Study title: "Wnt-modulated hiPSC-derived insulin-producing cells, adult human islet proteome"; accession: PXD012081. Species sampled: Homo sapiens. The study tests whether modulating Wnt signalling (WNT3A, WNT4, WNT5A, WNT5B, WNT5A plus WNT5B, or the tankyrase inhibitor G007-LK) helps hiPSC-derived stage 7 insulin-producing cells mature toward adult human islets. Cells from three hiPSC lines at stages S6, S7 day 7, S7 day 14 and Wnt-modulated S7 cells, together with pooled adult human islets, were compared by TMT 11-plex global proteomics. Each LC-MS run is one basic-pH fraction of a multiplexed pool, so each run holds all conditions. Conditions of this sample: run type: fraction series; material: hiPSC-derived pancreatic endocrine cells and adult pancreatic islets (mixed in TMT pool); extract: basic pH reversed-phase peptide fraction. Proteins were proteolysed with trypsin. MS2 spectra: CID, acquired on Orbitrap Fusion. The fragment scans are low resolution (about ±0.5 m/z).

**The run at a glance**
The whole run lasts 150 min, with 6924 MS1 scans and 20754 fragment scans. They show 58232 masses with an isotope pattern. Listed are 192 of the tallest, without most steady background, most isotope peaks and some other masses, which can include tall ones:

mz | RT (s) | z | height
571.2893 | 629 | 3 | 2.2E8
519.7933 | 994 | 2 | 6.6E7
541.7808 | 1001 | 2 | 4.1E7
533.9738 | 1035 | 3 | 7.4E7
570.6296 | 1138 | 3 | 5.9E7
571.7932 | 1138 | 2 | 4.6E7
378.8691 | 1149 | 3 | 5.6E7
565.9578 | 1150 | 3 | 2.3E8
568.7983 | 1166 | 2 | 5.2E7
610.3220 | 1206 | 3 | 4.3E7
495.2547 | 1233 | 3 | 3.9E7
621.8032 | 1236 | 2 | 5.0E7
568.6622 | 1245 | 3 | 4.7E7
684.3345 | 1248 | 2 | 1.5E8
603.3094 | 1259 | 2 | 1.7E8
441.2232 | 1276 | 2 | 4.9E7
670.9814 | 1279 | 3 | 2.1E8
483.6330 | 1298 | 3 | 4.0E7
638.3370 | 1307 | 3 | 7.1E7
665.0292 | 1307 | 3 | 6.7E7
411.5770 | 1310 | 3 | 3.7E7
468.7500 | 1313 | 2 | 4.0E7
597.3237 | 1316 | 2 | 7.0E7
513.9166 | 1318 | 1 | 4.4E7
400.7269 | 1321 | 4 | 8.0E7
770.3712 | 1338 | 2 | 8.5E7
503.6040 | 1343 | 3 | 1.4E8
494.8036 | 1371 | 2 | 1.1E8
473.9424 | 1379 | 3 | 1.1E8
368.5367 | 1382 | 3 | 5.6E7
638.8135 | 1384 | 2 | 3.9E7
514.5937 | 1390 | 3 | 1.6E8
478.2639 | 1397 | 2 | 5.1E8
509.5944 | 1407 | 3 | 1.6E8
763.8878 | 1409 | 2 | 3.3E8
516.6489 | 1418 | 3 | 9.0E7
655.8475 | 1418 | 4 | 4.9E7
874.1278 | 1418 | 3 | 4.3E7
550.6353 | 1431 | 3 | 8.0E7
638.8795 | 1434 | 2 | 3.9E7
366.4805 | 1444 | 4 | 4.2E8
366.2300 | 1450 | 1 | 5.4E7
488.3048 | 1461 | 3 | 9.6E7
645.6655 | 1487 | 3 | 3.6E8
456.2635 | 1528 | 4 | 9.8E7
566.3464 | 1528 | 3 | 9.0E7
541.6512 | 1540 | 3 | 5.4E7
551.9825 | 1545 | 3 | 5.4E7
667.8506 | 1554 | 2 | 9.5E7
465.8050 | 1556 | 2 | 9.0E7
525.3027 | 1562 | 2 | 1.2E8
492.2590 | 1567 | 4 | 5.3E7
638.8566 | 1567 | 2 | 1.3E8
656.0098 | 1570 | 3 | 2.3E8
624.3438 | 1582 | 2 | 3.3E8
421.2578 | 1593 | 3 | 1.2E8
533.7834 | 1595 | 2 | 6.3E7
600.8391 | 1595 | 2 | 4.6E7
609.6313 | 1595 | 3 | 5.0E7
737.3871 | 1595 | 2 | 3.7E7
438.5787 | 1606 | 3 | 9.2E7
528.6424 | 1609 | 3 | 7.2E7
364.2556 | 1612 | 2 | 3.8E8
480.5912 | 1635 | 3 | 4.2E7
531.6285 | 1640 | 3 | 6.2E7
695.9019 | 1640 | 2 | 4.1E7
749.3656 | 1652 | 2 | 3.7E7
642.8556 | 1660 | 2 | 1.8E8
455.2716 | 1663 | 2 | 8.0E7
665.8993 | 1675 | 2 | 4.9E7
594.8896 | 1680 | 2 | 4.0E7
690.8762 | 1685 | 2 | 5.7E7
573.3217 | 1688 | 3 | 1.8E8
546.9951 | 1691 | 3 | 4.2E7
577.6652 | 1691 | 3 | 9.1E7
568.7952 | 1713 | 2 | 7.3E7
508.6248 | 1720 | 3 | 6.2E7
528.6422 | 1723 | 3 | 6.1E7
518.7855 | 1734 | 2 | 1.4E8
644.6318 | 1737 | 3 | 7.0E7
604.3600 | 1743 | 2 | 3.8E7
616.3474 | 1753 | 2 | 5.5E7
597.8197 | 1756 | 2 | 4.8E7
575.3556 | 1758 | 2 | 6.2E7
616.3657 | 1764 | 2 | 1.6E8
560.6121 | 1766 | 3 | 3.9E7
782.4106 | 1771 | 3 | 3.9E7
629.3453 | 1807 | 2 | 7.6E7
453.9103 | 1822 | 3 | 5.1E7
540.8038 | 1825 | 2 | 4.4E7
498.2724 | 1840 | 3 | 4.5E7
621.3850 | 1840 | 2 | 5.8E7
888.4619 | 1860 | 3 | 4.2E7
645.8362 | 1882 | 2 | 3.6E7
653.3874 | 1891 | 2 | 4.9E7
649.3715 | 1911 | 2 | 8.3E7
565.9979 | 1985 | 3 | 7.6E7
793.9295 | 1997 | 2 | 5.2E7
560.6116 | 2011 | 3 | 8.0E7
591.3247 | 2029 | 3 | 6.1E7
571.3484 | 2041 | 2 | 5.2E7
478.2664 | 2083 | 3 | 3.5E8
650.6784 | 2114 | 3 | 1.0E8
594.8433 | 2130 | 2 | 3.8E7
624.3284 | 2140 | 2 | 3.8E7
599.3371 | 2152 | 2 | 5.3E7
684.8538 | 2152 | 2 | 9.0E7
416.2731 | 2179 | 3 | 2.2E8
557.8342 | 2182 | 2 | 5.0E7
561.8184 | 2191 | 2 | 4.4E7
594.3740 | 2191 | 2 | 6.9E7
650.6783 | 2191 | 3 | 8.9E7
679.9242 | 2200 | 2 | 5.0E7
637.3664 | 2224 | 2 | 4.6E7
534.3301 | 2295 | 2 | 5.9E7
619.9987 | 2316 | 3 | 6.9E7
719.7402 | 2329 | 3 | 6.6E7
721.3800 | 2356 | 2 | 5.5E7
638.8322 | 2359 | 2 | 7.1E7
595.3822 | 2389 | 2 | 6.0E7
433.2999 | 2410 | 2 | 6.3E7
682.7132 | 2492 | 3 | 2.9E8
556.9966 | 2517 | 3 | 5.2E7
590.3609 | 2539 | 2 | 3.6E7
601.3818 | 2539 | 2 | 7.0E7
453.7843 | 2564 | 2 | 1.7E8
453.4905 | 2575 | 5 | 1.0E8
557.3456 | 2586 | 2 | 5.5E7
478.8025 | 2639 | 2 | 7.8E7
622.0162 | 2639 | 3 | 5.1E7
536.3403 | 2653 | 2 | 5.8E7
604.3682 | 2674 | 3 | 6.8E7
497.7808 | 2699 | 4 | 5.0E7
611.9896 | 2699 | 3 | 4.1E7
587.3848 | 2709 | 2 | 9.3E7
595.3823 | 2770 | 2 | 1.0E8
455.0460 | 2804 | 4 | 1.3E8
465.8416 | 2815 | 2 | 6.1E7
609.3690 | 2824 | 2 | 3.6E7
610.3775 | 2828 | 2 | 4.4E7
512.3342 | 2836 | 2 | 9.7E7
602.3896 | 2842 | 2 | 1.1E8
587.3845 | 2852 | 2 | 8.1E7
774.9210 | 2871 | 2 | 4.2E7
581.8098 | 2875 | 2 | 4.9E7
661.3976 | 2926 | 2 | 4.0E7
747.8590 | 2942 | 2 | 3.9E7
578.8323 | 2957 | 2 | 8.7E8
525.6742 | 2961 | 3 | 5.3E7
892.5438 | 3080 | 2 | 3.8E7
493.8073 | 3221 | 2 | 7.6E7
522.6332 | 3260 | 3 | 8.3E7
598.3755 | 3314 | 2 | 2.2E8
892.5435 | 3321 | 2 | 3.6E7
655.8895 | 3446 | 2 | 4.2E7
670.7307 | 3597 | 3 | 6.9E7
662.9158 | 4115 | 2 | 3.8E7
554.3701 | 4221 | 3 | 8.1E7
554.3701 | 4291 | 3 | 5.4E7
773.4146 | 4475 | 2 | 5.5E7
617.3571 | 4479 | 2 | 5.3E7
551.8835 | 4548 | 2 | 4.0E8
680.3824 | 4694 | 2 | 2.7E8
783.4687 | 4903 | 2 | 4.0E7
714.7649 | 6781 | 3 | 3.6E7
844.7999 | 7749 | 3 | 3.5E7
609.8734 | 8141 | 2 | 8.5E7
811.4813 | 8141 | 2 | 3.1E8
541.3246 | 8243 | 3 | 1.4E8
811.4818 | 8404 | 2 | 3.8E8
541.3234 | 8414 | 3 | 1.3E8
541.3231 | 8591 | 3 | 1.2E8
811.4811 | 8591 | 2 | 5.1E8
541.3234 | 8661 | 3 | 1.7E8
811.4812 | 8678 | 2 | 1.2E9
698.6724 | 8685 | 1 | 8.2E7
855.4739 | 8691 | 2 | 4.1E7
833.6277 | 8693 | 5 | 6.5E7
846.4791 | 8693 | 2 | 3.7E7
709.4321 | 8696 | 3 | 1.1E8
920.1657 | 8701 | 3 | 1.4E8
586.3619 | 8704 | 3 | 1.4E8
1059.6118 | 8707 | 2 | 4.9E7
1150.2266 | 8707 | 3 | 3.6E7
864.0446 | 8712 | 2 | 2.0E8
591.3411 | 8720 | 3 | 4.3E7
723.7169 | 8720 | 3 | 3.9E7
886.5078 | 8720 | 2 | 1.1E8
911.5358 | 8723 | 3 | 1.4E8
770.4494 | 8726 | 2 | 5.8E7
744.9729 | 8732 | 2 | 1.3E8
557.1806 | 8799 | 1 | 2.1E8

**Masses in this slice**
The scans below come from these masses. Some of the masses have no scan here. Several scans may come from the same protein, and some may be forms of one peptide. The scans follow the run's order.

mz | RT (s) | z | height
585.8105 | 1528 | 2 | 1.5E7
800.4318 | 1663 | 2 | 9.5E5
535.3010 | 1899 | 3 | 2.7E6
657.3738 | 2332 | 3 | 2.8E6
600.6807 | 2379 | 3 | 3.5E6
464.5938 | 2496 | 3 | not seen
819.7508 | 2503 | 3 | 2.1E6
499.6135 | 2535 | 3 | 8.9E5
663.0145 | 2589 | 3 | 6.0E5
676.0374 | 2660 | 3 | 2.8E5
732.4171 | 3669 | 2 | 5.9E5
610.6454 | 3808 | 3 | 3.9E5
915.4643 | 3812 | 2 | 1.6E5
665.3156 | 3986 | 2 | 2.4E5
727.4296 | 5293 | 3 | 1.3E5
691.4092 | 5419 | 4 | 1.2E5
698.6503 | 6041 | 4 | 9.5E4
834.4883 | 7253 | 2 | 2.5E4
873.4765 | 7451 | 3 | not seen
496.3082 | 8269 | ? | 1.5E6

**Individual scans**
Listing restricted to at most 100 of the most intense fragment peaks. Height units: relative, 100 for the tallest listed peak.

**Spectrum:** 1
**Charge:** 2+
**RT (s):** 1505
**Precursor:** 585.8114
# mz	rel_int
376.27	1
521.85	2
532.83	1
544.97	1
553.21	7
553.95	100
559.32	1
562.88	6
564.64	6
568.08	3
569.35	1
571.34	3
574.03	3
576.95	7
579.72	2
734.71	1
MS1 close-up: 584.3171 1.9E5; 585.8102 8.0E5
Call: [+229.1629]-SM[+15.9949]SFQGIR, probability 60%; else something else, probability 40%
From: Desmoplakin (DSP, P15924), if the peptide is right
Ions assigned: 576.95 = prec-H2O++

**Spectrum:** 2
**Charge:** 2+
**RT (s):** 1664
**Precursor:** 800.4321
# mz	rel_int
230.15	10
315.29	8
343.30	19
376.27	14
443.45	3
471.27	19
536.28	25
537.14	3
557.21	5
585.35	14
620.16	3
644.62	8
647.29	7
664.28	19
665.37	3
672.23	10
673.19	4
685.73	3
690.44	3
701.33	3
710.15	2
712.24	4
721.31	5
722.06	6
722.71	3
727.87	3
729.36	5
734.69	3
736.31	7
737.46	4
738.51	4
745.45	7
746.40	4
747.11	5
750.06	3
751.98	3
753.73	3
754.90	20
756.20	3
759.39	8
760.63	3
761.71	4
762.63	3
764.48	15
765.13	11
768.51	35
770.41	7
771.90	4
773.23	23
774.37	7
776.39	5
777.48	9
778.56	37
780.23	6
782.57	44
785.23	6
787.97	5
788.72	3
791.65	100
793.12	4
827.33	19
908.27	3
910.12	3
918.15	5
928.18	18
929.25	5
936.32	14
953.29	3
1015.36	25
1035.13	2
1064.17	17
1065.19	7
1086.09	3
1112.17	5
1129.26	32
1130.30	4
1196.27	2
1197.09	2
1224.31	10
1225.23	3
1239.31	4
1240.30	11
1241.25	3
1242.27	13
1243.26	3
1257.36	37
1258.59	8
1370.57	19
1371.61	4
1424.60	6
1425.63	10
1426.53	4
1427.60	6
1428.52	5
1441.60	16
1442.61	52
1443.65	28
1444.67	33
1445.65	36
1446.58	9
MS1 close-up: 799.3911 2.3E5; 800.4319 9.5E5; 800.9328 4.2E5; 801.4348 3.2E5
Call: [+229.1629]-LQNSTYQC[+57.0215]K[+229.1629], probability 99%
From: Zinc finger protein 462 (ZNF462, Q96JM2)
Ions assigned: 376.27 = y1; 536.28 = y2; 664.28 = y3; 827.33 = y4; 928.18 = y5; 1015.36 = y6; 1129.26 = y7; 1257.36 = y8; 343.30 = b1; 471.27 = b2; 585.35 = b3; 672.23 = b4; 773.23 = b5; 936.32 = b6; 1224.31 = b8; 647.29 = y3-NH3; 1240.30 = y8-NH3; 756.20 = b5-NH3; 557.21 = a3; 791.65 = prec-H2O++; 537.14 = y2 13C; 665.37 = y3 13C; 673.19 = b4 13C; 774.37 = b5 13C; 929.25 = y5 13C; 1130.30 = y7 13C; 1225.23 = b8 13C; 1241.25 = y8-NH3 13C

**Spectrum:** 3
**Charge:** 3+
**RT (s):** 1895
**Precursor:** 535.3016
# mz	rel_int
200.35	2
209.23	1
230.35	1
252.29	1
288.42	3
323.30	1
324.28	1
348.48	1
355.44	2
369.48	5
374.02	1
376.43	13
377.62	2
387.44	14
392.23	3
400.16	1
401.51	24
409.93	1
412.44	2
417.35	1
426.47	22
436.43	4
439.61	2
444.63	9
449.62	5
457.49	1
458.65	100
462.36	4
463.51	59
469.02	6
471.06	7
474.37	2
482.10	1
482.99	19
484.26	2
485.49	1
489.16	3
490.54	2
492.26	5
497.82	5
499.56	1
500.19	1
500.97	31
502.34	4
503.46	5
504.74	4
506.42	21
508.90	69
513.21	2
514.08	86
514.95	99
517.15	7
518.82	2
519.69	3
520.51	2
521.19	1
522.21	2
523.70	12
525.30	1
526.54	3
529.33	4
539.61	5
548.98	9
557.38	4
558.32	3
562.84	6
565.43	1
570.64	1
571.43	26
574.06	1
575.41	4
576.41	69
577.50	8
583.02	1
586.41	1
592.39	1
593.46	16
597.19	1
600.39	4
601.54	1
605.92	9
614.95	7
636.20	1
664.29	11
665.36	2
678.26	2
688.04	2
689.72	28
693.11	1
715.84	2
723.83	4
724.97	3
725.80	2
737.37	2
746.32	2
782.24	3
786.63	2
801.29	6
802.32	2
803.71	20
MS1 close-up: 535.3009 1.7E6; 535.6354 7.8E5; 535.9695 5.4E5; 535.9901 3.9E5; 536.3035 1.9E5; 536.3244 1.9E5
Call: [+229.1629]-SM[+15.9949]EAHNILSK[+229.1629], probability 99%
From: RNA polymerase II subunit A C-terminal domain phosphatase SSU72 (SSU72, Q9NP77)
Ions assigned: 376.43 = y1; 463.51 = y2; 576.41 = y3; 689.72 = y4; 803.71 = y5; 471.06 = y6++; 593.46 = b3; 401.51 = b5++; 458.65 = b6++; 514.95 = b7++; 614.95 = b9++; 575.41 = b3-H2O; 605.92 = b9-H2O++; 436.43 = a2; 377.62 = y1 13C; 577.50 = y3 13C

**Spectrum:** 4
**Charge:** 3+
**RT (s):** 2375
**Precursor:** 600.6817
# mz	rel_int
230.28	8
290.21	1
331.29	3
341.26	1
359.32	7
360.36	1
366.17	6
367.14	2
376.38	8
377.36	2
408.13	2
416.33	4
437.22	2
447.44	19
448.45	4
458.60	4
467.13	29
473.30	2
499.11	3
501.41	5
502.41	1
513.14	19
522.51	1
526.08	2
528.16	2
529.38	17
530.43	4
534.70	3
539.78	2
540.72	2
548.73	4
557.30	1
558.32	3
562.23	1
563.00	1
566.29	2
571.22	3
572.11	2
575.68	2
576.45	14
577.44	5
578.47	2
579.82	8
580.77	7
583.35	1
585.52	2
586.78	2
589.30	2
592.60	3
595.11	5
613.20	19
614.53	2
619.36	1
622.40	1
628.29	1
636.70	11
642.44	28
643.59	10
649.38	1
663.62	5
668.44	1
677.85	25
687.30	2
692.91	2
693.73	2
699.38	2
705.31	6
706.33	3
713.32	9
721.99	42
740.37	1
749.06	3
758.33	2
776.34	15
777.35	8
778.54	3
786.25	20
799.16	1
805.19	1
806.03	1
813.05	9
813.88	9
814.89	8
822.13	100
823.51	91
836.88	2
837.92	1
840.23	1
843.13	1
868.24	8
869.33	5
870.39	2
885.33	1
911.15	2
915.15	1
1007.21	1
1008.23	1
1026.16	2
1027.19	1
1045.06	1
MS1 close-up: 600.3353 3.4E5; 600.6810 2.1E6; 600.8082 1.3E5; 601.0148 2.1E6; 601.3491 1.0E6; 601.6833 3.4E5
Call: [+229.1629]-EGILPERAEEAK[+229.1629], probability 99%
From: Alpha-endosulfine (ENSA, O43768)
Ions assigned: 376.38 = y1; 447.44 = y2; 576.45 = y3; 705.31 = y4; 776.34 = y5; 467.13 = y6++; 579.82 = y8++; 636.70 = y9++; 692.91 = y10++; 416.33 = b2; 529.38 = b3; 642.44 = b4; 513.14 = b7++; 613.20 = b9++; 677.85 = b10++; 713.32 = b11++; 558.32 = y3-H2O; 331.29 = a1; 501.41 = a3; 377.36 = y1 13C; 448.45 = y2 13C; 530.43 = b3 13C; 577.44 = y3 13C; 643.59 = b4 13C; 706.33 = y4 13C; 777.35 = y5 13C

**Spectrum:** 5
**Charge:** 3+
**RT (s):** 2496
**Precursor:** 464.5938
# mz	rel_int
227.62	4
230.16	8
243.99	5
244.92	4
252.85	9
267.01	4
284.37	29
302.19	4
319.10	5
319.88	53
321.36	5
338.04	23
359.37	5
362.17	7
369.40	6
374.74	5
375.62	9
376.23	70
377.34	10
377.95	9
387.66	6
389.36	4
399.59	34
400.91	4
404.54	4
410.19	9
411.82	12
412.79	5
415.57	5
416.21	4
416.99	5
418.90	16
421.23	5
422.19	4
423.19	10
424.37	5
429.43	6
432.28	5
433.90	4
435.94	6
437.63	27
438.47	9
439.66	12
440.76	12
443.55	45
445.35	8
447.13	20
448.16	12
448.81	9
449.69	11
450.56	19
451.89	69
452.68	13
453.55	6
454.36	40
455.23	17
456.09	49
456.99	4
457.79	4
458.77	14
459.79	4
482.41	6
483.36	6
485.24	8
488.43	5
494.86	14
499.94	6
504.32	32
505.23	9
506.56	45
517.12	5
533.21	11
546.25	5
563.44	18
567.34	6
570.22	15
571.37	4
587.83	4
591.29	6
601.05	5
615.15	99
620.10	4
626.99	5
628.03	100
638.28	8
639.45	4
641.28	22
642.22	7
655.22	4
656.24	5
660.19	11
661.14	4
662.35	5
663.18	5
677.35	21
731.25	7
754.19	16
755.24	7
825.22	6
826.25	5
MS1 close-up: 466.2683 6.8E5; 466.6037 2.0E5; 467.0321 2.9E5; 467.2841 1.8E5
Call: [+229.1629]-SHLALAM[+15.9949]FTR, probability 98%
From: Zinc finger protein 462 (ZNF462, Q96JM2)
Ions assigned: 423.19 = y3; 570.22 = y4; 641.28 = y5; 754.19 = y6; 377.95 = y6++; 454.36 = b2; 567.34 = b3; 284.37 = b3++; 638.28 = b4; 319.88 = b4++; 376.23 = b5++; 411.82 = b6++; 485.24 = b7++; 458.77 = prec-H2O+++; 571.37 = y4 13C; 639.45 = b4 13C; 642.22 = y5 13C; 755.24 = y6 13C

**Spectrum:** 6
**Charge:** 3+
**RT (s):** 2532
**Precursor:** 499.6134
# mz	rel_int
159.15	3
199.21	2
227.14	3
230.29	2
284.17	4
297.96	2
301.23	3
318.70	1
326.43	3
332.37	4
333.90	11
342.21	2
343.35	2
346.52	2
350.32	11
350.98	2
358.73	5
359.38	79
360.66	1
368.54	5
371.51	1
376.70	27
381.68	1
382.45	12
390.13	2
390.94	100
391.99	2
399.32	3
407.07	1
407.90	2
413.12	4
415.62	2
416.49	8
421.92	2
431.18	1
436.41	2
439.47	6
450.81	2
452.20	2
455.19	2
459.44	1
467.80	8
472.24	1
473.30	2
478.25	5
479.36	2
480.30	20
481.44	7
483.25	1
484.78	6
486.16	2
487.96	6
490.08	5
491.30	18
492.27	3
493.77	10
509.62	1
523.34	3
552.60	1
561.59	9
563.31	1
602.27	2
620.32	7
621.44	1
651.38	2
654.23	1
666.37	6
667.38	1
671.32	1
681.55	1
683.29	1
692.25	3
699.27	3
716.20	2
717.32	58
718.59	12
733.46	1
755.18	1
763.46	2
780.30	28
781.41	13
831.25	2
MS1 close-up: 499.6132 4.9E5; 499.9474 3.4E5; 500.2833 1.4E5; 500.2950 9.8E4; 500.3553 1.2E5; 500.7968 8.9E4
Call: [+229.1629]-LHWNPEDK[+229.1629], probability 99%
From: DNA damage-regulated autophagy modulator protein 2 (DRAM2, Q6UX65)
Ions assigned: 491.30 = y2; 620.32 = y3; 717.32 = y4; 359.38 = y4++; 416.49 = y5++; 480.30 = b2; 666.37 = b3; 333.90 = b3++; 780.30 = b4; 390.94 = b4++; 439.47 = b5++; 561.59 = b7++; 473.30 = y2-H2O; 350.32 = y4-H2O++; 452.20 = a2; 493.77 = prec-H2O+++; 159.15 = imm. W; 481.44 = b2 13C; 492.27 = y2 13C; 621.44 = y3 13C; 667.38 = b3 13C; 781.41 = b4 13C

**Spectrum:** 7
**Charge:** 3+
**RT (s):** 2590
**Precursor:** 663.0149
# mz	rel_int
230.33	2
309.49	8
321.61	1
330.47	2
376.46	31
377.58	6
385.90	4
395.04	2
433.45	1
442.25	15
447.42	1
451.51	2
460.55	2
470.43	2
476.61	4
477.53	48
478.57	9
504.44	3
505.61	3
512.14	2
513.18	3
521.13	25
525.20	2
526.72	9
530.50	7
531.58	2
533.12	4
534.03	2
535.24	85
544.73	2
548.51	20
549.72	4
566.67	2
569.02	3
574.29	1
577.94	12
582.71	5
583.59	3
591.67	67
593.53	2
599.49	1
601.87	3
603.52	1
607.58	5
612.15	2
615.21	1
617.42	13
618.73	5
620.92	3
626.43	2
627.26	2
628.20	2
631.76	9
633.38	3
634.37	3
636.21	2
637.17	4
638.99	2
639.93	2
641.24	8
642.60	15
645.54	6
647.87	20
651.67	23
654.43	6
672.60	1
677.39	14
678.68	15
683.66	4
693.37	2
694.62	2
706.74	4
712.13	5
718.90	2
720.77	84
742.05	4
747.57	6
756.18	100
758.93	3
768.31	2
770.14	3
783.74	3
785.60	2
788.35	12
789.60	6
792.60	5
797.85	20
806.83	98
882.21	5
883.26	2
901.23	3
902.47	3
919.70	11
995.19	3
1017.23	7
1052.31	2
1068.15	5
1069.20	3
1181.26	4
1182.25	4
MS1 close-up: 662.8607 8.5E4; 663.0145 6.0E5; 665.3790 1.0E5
Call: [+229.1629]-HSAENNWIEEATK[+229.1629], probability 99%
From: Dynein axonemal light chain 1 (DNAL1, Q4LDG9)
Ions assigned: 376.46 = y1; 477.53 = y2; 548.51 = y3; 677.39 = y4; 919.70 = y6; 654.43 = b4; 535.24 = b7++; 591.67 = b8++; 720.77 = b10++; 756.18 = b11++; 806.83 = b12++; 530.50 = y3-H2O; 789.60 = y5-NH3; 797.85 = b12-H2O++ or b12-NH3++; 377.58 = y1 13C; 478.57 = y2 13C

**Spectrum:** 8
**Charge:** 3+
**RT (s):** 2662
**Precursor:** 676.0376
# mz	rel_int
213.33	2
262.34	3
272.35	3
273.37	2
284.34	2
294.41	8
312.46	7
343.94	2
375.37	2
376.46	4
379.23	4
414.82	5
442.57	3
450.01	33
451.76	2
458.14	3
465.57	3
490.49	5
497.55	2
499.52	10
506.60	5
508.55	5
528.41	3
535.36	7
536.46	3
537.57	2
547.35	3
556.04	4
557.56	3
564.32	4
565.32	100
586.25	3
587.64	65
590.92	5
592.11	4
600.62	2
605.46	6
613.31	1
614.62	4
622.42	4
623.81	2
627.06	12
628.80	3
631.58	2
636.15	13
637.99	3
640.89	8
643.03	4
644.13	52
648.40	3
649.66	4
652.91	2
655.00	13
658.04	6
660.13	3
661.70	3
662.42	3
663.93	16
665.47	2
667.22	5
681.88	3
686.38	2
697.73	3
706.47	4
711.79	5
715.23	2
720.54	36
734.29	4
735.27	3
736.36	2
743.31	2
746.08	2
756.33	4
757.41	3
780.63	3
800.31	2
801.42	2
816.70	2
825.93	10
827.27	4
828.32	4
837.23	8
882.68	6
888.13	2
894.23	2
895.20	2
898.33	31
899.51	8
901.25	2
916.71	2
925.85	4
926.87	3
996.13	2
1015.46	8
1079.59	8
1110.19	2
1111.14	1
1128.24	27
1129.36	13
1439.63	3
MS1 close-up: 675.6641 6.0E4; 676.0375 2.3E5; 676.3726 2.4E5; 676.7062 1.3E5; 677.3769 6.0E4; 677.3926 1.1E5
Call: [+229.1629]-QQQEGTNLPDVPNK[+229.1629], probability 99%
From: Zinc finger protein 462 (ZNF462, Q96JM2)
Ions assigned: 587.64 = y3; 686.38 = y4; 801.42 = y5; 898.33 = y6; 450.01 = y6++; 743.31 = b4; 1015.46 = b7; 1128.24 = b8; 1439.63 = b11; 720.54 = b11++; 458.14 = a2; 586.25 = a3; 825.93 = b13++ or y13-H2O++; 899.51 = y6 13C; 1129.36 = b8 13C

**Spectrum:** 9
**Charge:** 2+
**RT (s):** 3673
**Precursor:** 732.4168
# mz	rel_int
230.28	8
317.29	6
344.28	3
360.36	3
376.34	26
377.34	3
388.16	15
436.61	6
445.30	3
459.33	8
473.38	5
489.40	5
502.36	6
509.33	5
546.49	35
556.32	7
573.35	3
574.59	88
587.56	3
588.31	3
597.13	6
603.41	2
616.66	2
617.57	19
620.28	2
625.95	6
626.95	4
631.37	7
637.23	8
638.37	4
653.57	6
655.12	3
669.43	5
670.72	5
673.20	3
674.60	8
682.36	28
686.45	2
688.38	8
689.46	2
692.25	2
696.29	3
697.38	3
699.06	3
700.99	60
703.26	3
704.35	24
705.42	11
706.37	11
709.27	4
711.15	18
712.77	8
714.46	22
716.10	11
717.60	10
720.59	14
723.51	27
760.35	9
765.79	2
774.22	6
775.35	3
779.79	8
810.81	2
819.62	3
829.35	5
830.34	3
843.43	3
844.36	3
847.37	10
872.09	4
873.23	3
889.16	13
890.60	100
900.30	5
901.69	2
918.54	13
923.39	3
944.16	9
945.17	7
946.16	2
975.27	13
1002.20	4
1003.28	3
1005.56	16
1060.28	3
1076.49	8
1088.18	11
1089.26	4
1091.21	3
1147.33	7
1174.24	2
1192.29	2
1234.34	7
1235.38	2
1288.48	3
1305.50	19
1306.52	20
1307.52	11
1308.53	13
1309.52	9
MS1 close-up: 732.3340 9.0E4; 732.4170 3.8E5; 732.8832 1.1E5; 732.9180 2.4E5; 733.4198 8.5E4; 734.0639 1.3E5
Call: [+229.1629]-SAADWSAGIK[+229.1629], probability 99%
From: Phospholipase D1 (PLD1, Q13393)
Ions assigned: 376.34 = y1; 489.40 = y2; 546.49 = y3; 617.57 = y4; 704.35 = y5; 890.60 = y6; 1005.56 = y7; 1076.49 = y8; 317.29 = b1; 388.16 = b2; 459.33 = b3; 760.35 = b5; 847.37 = b6; 918.54 = b7; 686.45 = y5-H2O; 556.32 = b4-H2O; 360.36 = a2; 574.59 = y9++ or b4; 723.51 = prec-H2O++; 377.34 = y1 13C; 705.42 = y5 13C

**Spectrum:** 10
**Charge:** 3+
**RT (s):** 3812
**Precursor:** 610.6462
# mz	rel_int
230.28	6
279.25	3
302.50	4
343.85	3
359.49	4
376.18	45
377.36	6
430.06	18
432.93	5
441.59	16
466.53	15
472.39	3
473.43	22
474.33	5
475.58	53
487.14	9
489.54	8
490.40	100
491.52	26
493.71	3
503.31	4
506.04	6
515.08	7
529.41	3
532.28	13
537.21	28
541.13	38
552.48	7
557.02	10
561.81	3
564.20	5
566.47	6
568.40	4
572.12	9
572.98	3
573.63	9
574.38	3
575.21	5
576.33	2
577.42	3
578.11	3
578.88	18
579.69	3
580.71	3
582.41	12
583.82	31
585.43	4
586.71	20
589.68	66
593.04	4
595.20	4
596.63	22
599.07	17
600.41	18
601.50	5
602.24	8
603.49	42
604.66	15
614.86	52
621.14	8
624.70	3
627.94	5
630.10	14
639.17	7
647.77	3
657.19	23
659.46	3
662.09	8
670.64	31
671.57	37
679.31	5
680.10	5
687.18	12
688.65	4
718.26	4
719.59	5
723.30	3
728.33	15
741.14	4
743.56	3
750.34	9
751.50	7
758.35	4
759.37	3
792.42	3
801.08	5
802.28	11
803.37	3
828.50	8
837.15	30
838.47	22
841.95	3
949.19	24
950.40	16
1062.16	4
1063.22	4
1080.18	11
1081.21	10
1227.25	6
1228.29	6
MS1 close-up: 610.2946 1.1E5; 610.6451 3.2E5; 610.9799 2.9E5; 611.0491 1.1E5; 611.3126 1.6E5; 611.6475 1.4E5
Call: [+229.1629]-EQLSDM[+15.9949]MM[+15.9949]INK[+229.1629], probability 98%
From: Ras GTPase-activating-like protein IQGAP1 (IQGAP1, P46940)
Ions assigned: 376.18 = y1; 490.40 = y2; 603.49 = y3; 750.34 = y4; 441.59 = y5++; 572.12 = y7++; 600.41 = b3; 475.58 = b6++; 541.13 = b7++; 670.64 = b9++; 728.33 = b10++; 472.39 = y2-H2O; 473.43 = y2-NH3; 585.43 = y3-H2O; 582.41 = b3-H2O; 466.53 = b6-H2O++; 377.36 = y1 13C; 474.33 = y2-NH3 13C; 491.52 = y2 13C; 601.50 = b3 13C; 604.66 = y3 13C

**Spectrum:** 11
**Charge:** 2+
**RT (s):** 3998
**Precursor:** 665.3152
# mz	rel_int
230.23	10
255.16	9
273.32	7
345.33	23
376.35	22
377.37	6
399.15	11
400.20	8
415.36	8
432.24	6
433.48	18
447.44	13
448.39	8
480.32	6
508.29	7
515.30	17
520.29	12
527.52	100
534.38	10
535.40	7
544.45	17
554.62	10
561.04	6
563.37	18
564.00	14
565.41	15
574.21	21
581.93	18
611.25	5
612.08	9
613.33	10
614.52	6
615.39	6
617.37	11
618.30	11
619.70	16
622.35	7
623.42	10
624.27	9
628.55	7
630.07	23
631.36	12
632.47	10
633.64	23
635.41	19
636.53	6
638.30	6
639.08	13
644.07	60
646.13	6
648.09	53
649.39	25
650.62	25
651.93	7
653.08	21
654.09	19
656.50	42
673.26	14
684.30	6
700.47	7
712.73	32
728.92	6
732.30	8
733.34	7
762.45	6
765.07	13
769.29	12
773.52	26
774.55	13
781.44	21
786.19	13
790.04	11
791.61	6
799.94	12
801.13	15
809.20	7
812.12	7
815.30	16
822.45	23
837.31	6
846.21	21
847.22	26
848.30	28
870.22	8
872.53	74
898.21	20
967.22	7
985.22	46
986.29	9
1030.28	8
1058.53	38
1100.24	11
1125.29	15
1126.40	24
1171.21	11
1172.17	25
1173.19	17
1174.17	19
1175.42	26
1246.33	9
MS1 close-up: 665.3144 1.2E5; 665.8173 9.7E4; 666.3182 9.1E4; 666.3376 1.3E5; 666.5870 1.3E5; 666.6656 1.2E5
Call: [+229.1629]-DYGFWC[+57.0215]PR, probability 90%
From: Frizzled-3 (FZD3, Q9NPG1)
Ions assigned: 432.24 = y3; 618.30 = y4; 822.45 = y6; 985.22 = y7; 345.33 = b1; 508.29 = b2; 565.41 = b3; 1058.53 = b6; 415.36 = y3-NH3; 480.32 = a2; 656.50 = prec-H2O++; 986.29 = y7 13C

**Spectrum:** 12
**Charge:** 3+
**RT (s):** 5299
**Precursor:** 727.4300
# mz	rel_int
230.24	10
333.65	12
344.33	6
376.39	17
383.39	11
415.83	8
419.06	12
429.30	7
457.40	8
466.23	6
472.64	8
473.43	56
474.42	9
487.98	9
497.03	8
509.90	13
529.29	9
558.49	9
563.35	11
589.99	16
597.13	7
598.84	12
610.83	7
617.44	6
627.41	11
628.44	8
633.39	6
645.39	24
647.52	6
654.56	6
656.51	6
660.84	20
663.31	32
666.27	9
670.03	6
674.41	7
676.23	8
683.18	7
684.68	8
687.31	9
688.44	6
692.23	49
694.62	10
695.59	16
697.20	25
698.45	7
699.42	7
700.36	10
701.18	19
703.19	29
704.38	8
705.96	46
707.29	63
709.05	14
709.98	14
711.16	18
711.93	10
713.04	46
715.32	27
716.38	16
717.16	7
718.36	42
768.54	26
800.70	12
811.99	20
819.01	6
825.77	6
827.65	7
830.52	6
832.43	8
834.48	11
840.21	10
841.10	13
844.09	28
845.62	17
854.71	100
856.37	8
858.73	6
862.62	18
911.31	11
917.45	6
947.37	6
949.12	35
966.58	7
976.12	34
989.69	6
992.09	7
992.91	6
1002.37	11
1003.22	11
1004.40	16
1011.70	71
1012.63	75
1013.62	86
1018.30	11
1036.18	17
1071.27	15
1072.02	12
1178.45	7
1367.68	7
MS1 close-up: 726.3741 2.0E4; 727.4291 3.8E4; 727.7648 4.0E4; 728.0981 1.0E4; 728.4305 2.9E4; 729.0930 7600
Call: [+229.1629]-GGLTSPIFC[+57.0215]STK[+229.1629]PK[+229.1629], probability 99%
From: Proline-rich protein 12 (PRR12, Q9ULL5)
Ions assigned: 376.39 = y1; 473.43 = y2; 830.52 = y3; 415.83 = y3++; 509.90 = y5++; 589.99 = y6++; 663.31 = y7++; 768.54 = y9++; 811.99 = y10++; 862.62 = y11++; 344.33 = b2; 457.40 = b3; 558.49 = b4; 645.39 = b5; 854.71 = b12++; 654.56 = y7-H2O++; 627.41 = b5-H2O; 845.62 = b12-H2O++; 429.30 = a3; 474.42 = y2 13C

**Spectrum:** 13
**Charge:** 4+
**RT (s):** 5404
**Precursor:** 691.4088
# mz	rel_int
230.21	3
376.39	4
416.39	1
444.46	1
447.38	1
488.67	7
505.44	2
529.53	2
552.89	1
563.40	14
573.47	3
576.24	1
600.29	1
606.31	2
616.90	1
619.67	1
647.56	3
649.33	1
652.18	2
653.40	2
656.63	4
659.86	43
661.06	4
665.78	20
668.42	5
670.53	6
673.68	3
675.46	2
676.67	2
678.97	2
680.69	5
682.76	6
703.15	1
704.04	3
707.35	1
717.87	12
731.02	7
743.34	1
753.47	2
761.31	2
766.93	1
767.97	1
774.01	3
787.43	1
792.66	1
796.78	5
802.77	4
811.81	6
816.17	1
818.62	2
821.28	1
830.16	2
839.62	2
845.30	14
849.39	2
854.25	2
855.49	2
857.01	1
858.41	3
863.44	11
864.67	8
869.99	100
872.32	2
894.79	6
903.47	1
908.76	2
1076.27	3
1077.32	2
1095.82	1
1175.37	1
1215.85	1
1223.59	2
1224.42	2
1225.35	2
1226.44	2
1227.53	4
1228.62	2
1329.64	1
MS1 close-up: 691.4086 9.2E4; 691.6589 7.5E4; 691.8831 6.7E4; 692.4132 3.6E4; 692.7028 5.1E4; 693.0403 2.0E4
Call: [+229.1629]-TLESTWEK[+229.1629]PQELK[+229.1629]EK[+229.1629], probability 99%
From: Transcription elongation regulator 1 (TCERG1, O14776)
Ions assigned: 376.39 = y1; 665.78 = y7++; 563.40 = y8+++; 774.01 = y13+++; 573.47 = b3; 717.87 = b8++; 830.16 = b10++; 894.79 = b11++; 845.30 = y3-NH3

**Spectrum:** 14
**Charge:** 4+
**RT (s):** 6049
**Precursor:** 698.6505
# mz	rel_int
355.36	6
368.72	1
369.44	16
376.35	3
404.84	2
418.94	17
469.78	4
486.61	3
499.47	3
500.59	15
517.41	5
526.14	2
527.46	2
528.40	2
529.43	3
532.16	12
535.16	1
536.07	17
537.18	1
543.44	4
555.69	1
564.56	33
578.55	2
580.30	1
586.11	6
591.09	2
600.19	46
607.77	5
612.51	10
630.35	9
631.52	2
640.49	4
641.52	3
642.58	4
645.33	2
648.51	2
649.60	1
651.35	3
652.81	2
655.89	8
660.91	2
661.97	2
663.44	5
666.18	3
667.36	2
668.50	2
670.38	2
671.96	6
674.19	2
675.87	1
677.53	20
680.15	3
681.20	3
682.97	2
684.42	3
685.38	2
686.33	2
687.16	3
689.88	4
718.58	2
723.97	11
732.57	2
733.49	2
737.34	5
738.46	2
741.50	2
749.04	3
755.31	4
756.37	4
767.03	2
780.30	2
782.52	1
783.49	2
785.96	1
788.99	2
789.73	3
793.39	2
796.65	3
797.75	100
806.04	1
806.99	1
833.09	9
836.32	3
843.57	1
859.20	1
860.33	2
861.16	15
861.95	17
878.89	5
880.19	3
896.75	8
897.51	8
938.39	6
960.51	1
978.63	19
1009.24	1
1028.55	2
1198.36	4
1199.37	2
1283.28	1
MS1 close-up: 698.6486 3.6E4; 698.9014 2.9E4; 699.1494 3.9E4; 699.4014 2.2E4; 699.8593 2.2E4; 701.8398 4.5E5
Call: [+229.1629]-LWAHVYAGAPVSSPEYTK[+229.1629]K[+229.1629], probability 99%
From: Ubiquitin-conjugating enzyme E2 K (UBE2K, P61086)
Ions assigned: 376.35 = y1; 612.51 = y6++; 797.75 = y10++; 532.16 = y10+++; 833.09 = y11++; 861.95 = y12++; 896.75 = y13++; 978.63 = y14++; 529.43 = b2; 737.34 = b4; 369.44 = b4++; 418.94 = b5++; 500.59 = b6++; 536.07 = b7++; 564.56 = b8++; 741.50 = b12++; 600.19 = b9++ or b3; 738.46 = b4 13C

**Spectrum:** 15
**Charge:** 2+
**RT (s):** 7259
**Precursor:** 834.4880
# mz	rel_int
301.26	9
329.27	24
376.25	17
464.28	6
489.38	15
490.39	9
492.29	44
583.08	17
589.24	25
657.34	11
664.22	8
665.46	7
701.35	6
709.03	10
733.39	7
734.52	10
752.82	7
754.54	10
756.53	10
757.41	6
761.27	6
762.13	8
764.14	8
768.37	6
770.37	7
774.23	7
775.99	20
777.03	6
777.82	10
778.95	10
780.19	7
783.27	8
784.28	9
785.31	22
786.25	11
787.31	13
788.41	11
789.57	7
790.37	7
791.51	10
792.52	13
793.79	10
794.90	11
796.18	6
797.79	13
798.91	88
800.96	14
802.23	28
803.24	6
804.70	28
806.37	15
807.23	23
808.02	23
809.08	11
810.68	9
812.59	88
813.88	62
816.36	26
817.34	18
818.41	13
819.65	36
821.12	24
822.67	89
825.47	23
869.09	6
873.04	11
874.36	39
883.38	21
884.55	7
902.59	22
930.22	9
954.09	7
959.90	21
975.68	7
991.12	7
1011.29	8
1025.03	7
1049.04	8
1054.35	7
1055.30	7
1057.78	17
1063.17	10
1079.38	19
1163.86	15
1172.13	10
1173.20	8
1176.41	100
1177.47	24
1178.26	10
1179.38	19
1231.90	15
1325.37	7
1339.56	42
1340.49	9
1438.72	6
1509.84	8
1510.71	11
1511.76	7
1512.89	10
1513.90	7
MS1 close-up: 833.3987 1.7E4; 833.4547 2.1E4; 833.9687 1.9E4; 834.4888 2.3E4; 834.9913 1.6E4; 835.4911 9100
Call: [+229.1629]-VYPPVPEQLQLR, probability 98%
From: Zinc finger SWIM domain-containing protein 8 (ZSWIM8, A7E2V4)
Ions assigned: 657.34 = y5; 883.38 = y7; 1079.38 = y9; 1176.41 = y10; 1339.56 = y11; 329.27 = b1; 492.29 = b2; 589.24 = b3; 785.31 = b5; 1011.29 = b7; 301.26 = a1; 464.28 = a2; 825.47 = prec-H2O++; 884.55 = y7 13C; 1177.47 = y10 13C; 1340.49 = y11 13C

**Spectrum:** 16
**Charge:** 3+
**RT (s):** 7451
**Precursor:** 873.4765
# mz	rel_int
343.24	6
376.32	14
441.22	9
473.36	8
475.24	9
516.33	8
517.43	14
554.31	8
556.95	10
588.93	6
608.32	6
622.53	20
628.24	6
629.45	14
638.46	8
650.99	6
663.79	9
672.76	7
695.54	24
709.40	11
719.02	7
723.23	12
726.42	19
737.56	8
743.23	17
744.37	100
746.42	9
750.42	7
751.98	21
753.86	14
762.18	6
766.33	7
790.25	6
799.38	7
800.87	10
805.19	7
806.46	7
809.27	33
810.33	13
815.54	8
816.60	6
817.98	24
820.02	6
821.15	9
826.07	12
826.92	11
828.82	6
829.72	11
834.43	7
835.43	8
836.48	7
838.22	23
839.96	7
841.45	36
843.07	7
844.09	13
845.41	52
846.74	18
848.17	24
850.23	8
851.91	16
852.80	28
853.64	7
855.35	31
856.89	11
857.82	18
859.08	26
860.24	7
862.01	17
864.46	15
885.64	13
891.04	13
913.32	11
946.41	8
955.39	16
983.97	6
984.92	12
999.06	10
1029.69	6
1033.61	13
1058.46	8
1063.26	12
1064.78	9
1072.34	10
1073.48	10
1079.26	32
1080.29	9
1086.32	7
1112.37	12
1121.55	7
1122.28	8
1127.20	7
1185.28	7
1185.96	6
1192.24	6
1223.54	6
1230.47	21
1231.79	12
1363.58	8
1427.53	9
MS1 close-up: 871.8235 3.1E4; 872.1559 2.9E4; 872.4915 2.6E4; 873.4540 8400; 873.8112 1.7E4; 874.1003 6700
Call: [+229.1629]-YK[+229.1629]PGEPITFC[+57.0215]EESFVK[+229.1629], probability 99%
From: DENN domain-containing protein 1B (DENND1B, Q6P3S1)
Ions assigned: 376.32 = y1; 475.24 = y2; 622.53 = y3; 709.40 = y4; 857.82 = y12++; 750.42 = b2; 1033.61 = b5; 517.43 = b5++; 746.42 = b9++; 891.04 = b11++; 955.39 = b12++; 999.06 = b13++; 1122.28 = b15++

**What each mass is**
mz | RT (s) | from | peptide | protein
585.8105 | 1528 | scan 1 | [+229.1629]-SM[+15.9949]SFQGIR (uncertain) | DSP, if the peptide is right
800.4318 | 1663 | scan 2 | [+229.1629]-LQNSTYQC[+57.0215]K[+229.1629] | ZNF462
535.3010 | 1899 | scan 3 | [+229.1629]-SM[+15.9949]EAHNILSK[+229.1629] | SSU72
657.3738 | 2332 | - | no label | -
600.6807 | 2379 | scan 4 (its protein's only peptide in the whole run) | [+229.1629]-EGILPERAEEAK[+229.1629] | ENSA (rests on one peptide)
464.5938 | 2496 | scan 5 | [+229.1629]-SHLALAM[+15.9949]FTR | ZNF462
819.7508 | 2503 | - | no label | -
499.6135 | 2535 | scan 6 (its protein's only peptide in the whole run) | [+229.1629]-LHWNPEDK[+229.1629] | DRAM2 (rests on one peptide)
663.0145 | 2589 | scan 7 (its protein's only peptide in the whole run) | [+229.1629]-HSAENNWIEEATK[+229.1629] | DNAL1 (rests on one peptide)
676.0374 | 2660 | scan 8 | [+229.1629]-QQQEGTNLPDVPNK[+229.1629] | ZNF462
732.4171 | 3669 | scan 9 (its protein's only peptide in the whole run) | [+229.1629]-SAADWSAGIK[+229.1629] | PLD1 (rests on one peptide)
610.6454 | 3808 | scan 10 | [+229.1629]-EQLSDM[+15.9949]MM[+15.9949]INK[+229.1629] | IQGAP1
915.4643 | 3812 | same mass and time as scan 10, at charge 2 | [+229.1629]-EQLSDM[+15.9949]MM[+15.9949]INK[+229.1629] | IQGAP1
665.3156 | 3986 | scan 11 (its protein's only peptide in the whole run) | [+229.1629]-DYGFWC[+57.0215]PR | FZD3 (rests on one peptide)
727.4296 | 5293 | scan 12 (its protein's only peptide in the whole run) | [+229.1629]-GGLTSPIFC[+57.0215]STK[+229.1629]PK[+229.1629] | PRR12 (rests on one peptide)
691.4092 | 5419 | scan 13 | [+229.1629]-TLESTWEK[+229.1629]PQELK[+229.1629]EK[+229.1629] | TCERG1
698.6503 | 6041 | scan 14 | [+229.1629]-LWAHVYAGAPVSSPEYTK[+229.1629]K[+229.1629] | UBE2K
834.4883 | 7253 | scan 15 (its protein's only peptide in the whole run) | [+229.1629]-VYPPVPEQLQLR | ZSWIM8 (rests on one peptide)
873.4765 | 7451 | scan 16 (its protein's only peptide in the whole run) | [+229.1629]-YK[+229.1629]PGEPITFC[+57.0215]EESFVK[+229.1629] | DENND1B (rests on one peptide)
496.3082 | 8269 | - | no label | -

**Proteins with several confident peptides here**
- Scans 2, 5 and 8: 3 peptides of Zinc finger protein 462 (ZNF462, Q96JM2). These scans cover residues 278-291, 1887-1895 and 2012-2021 of its 2506 residues.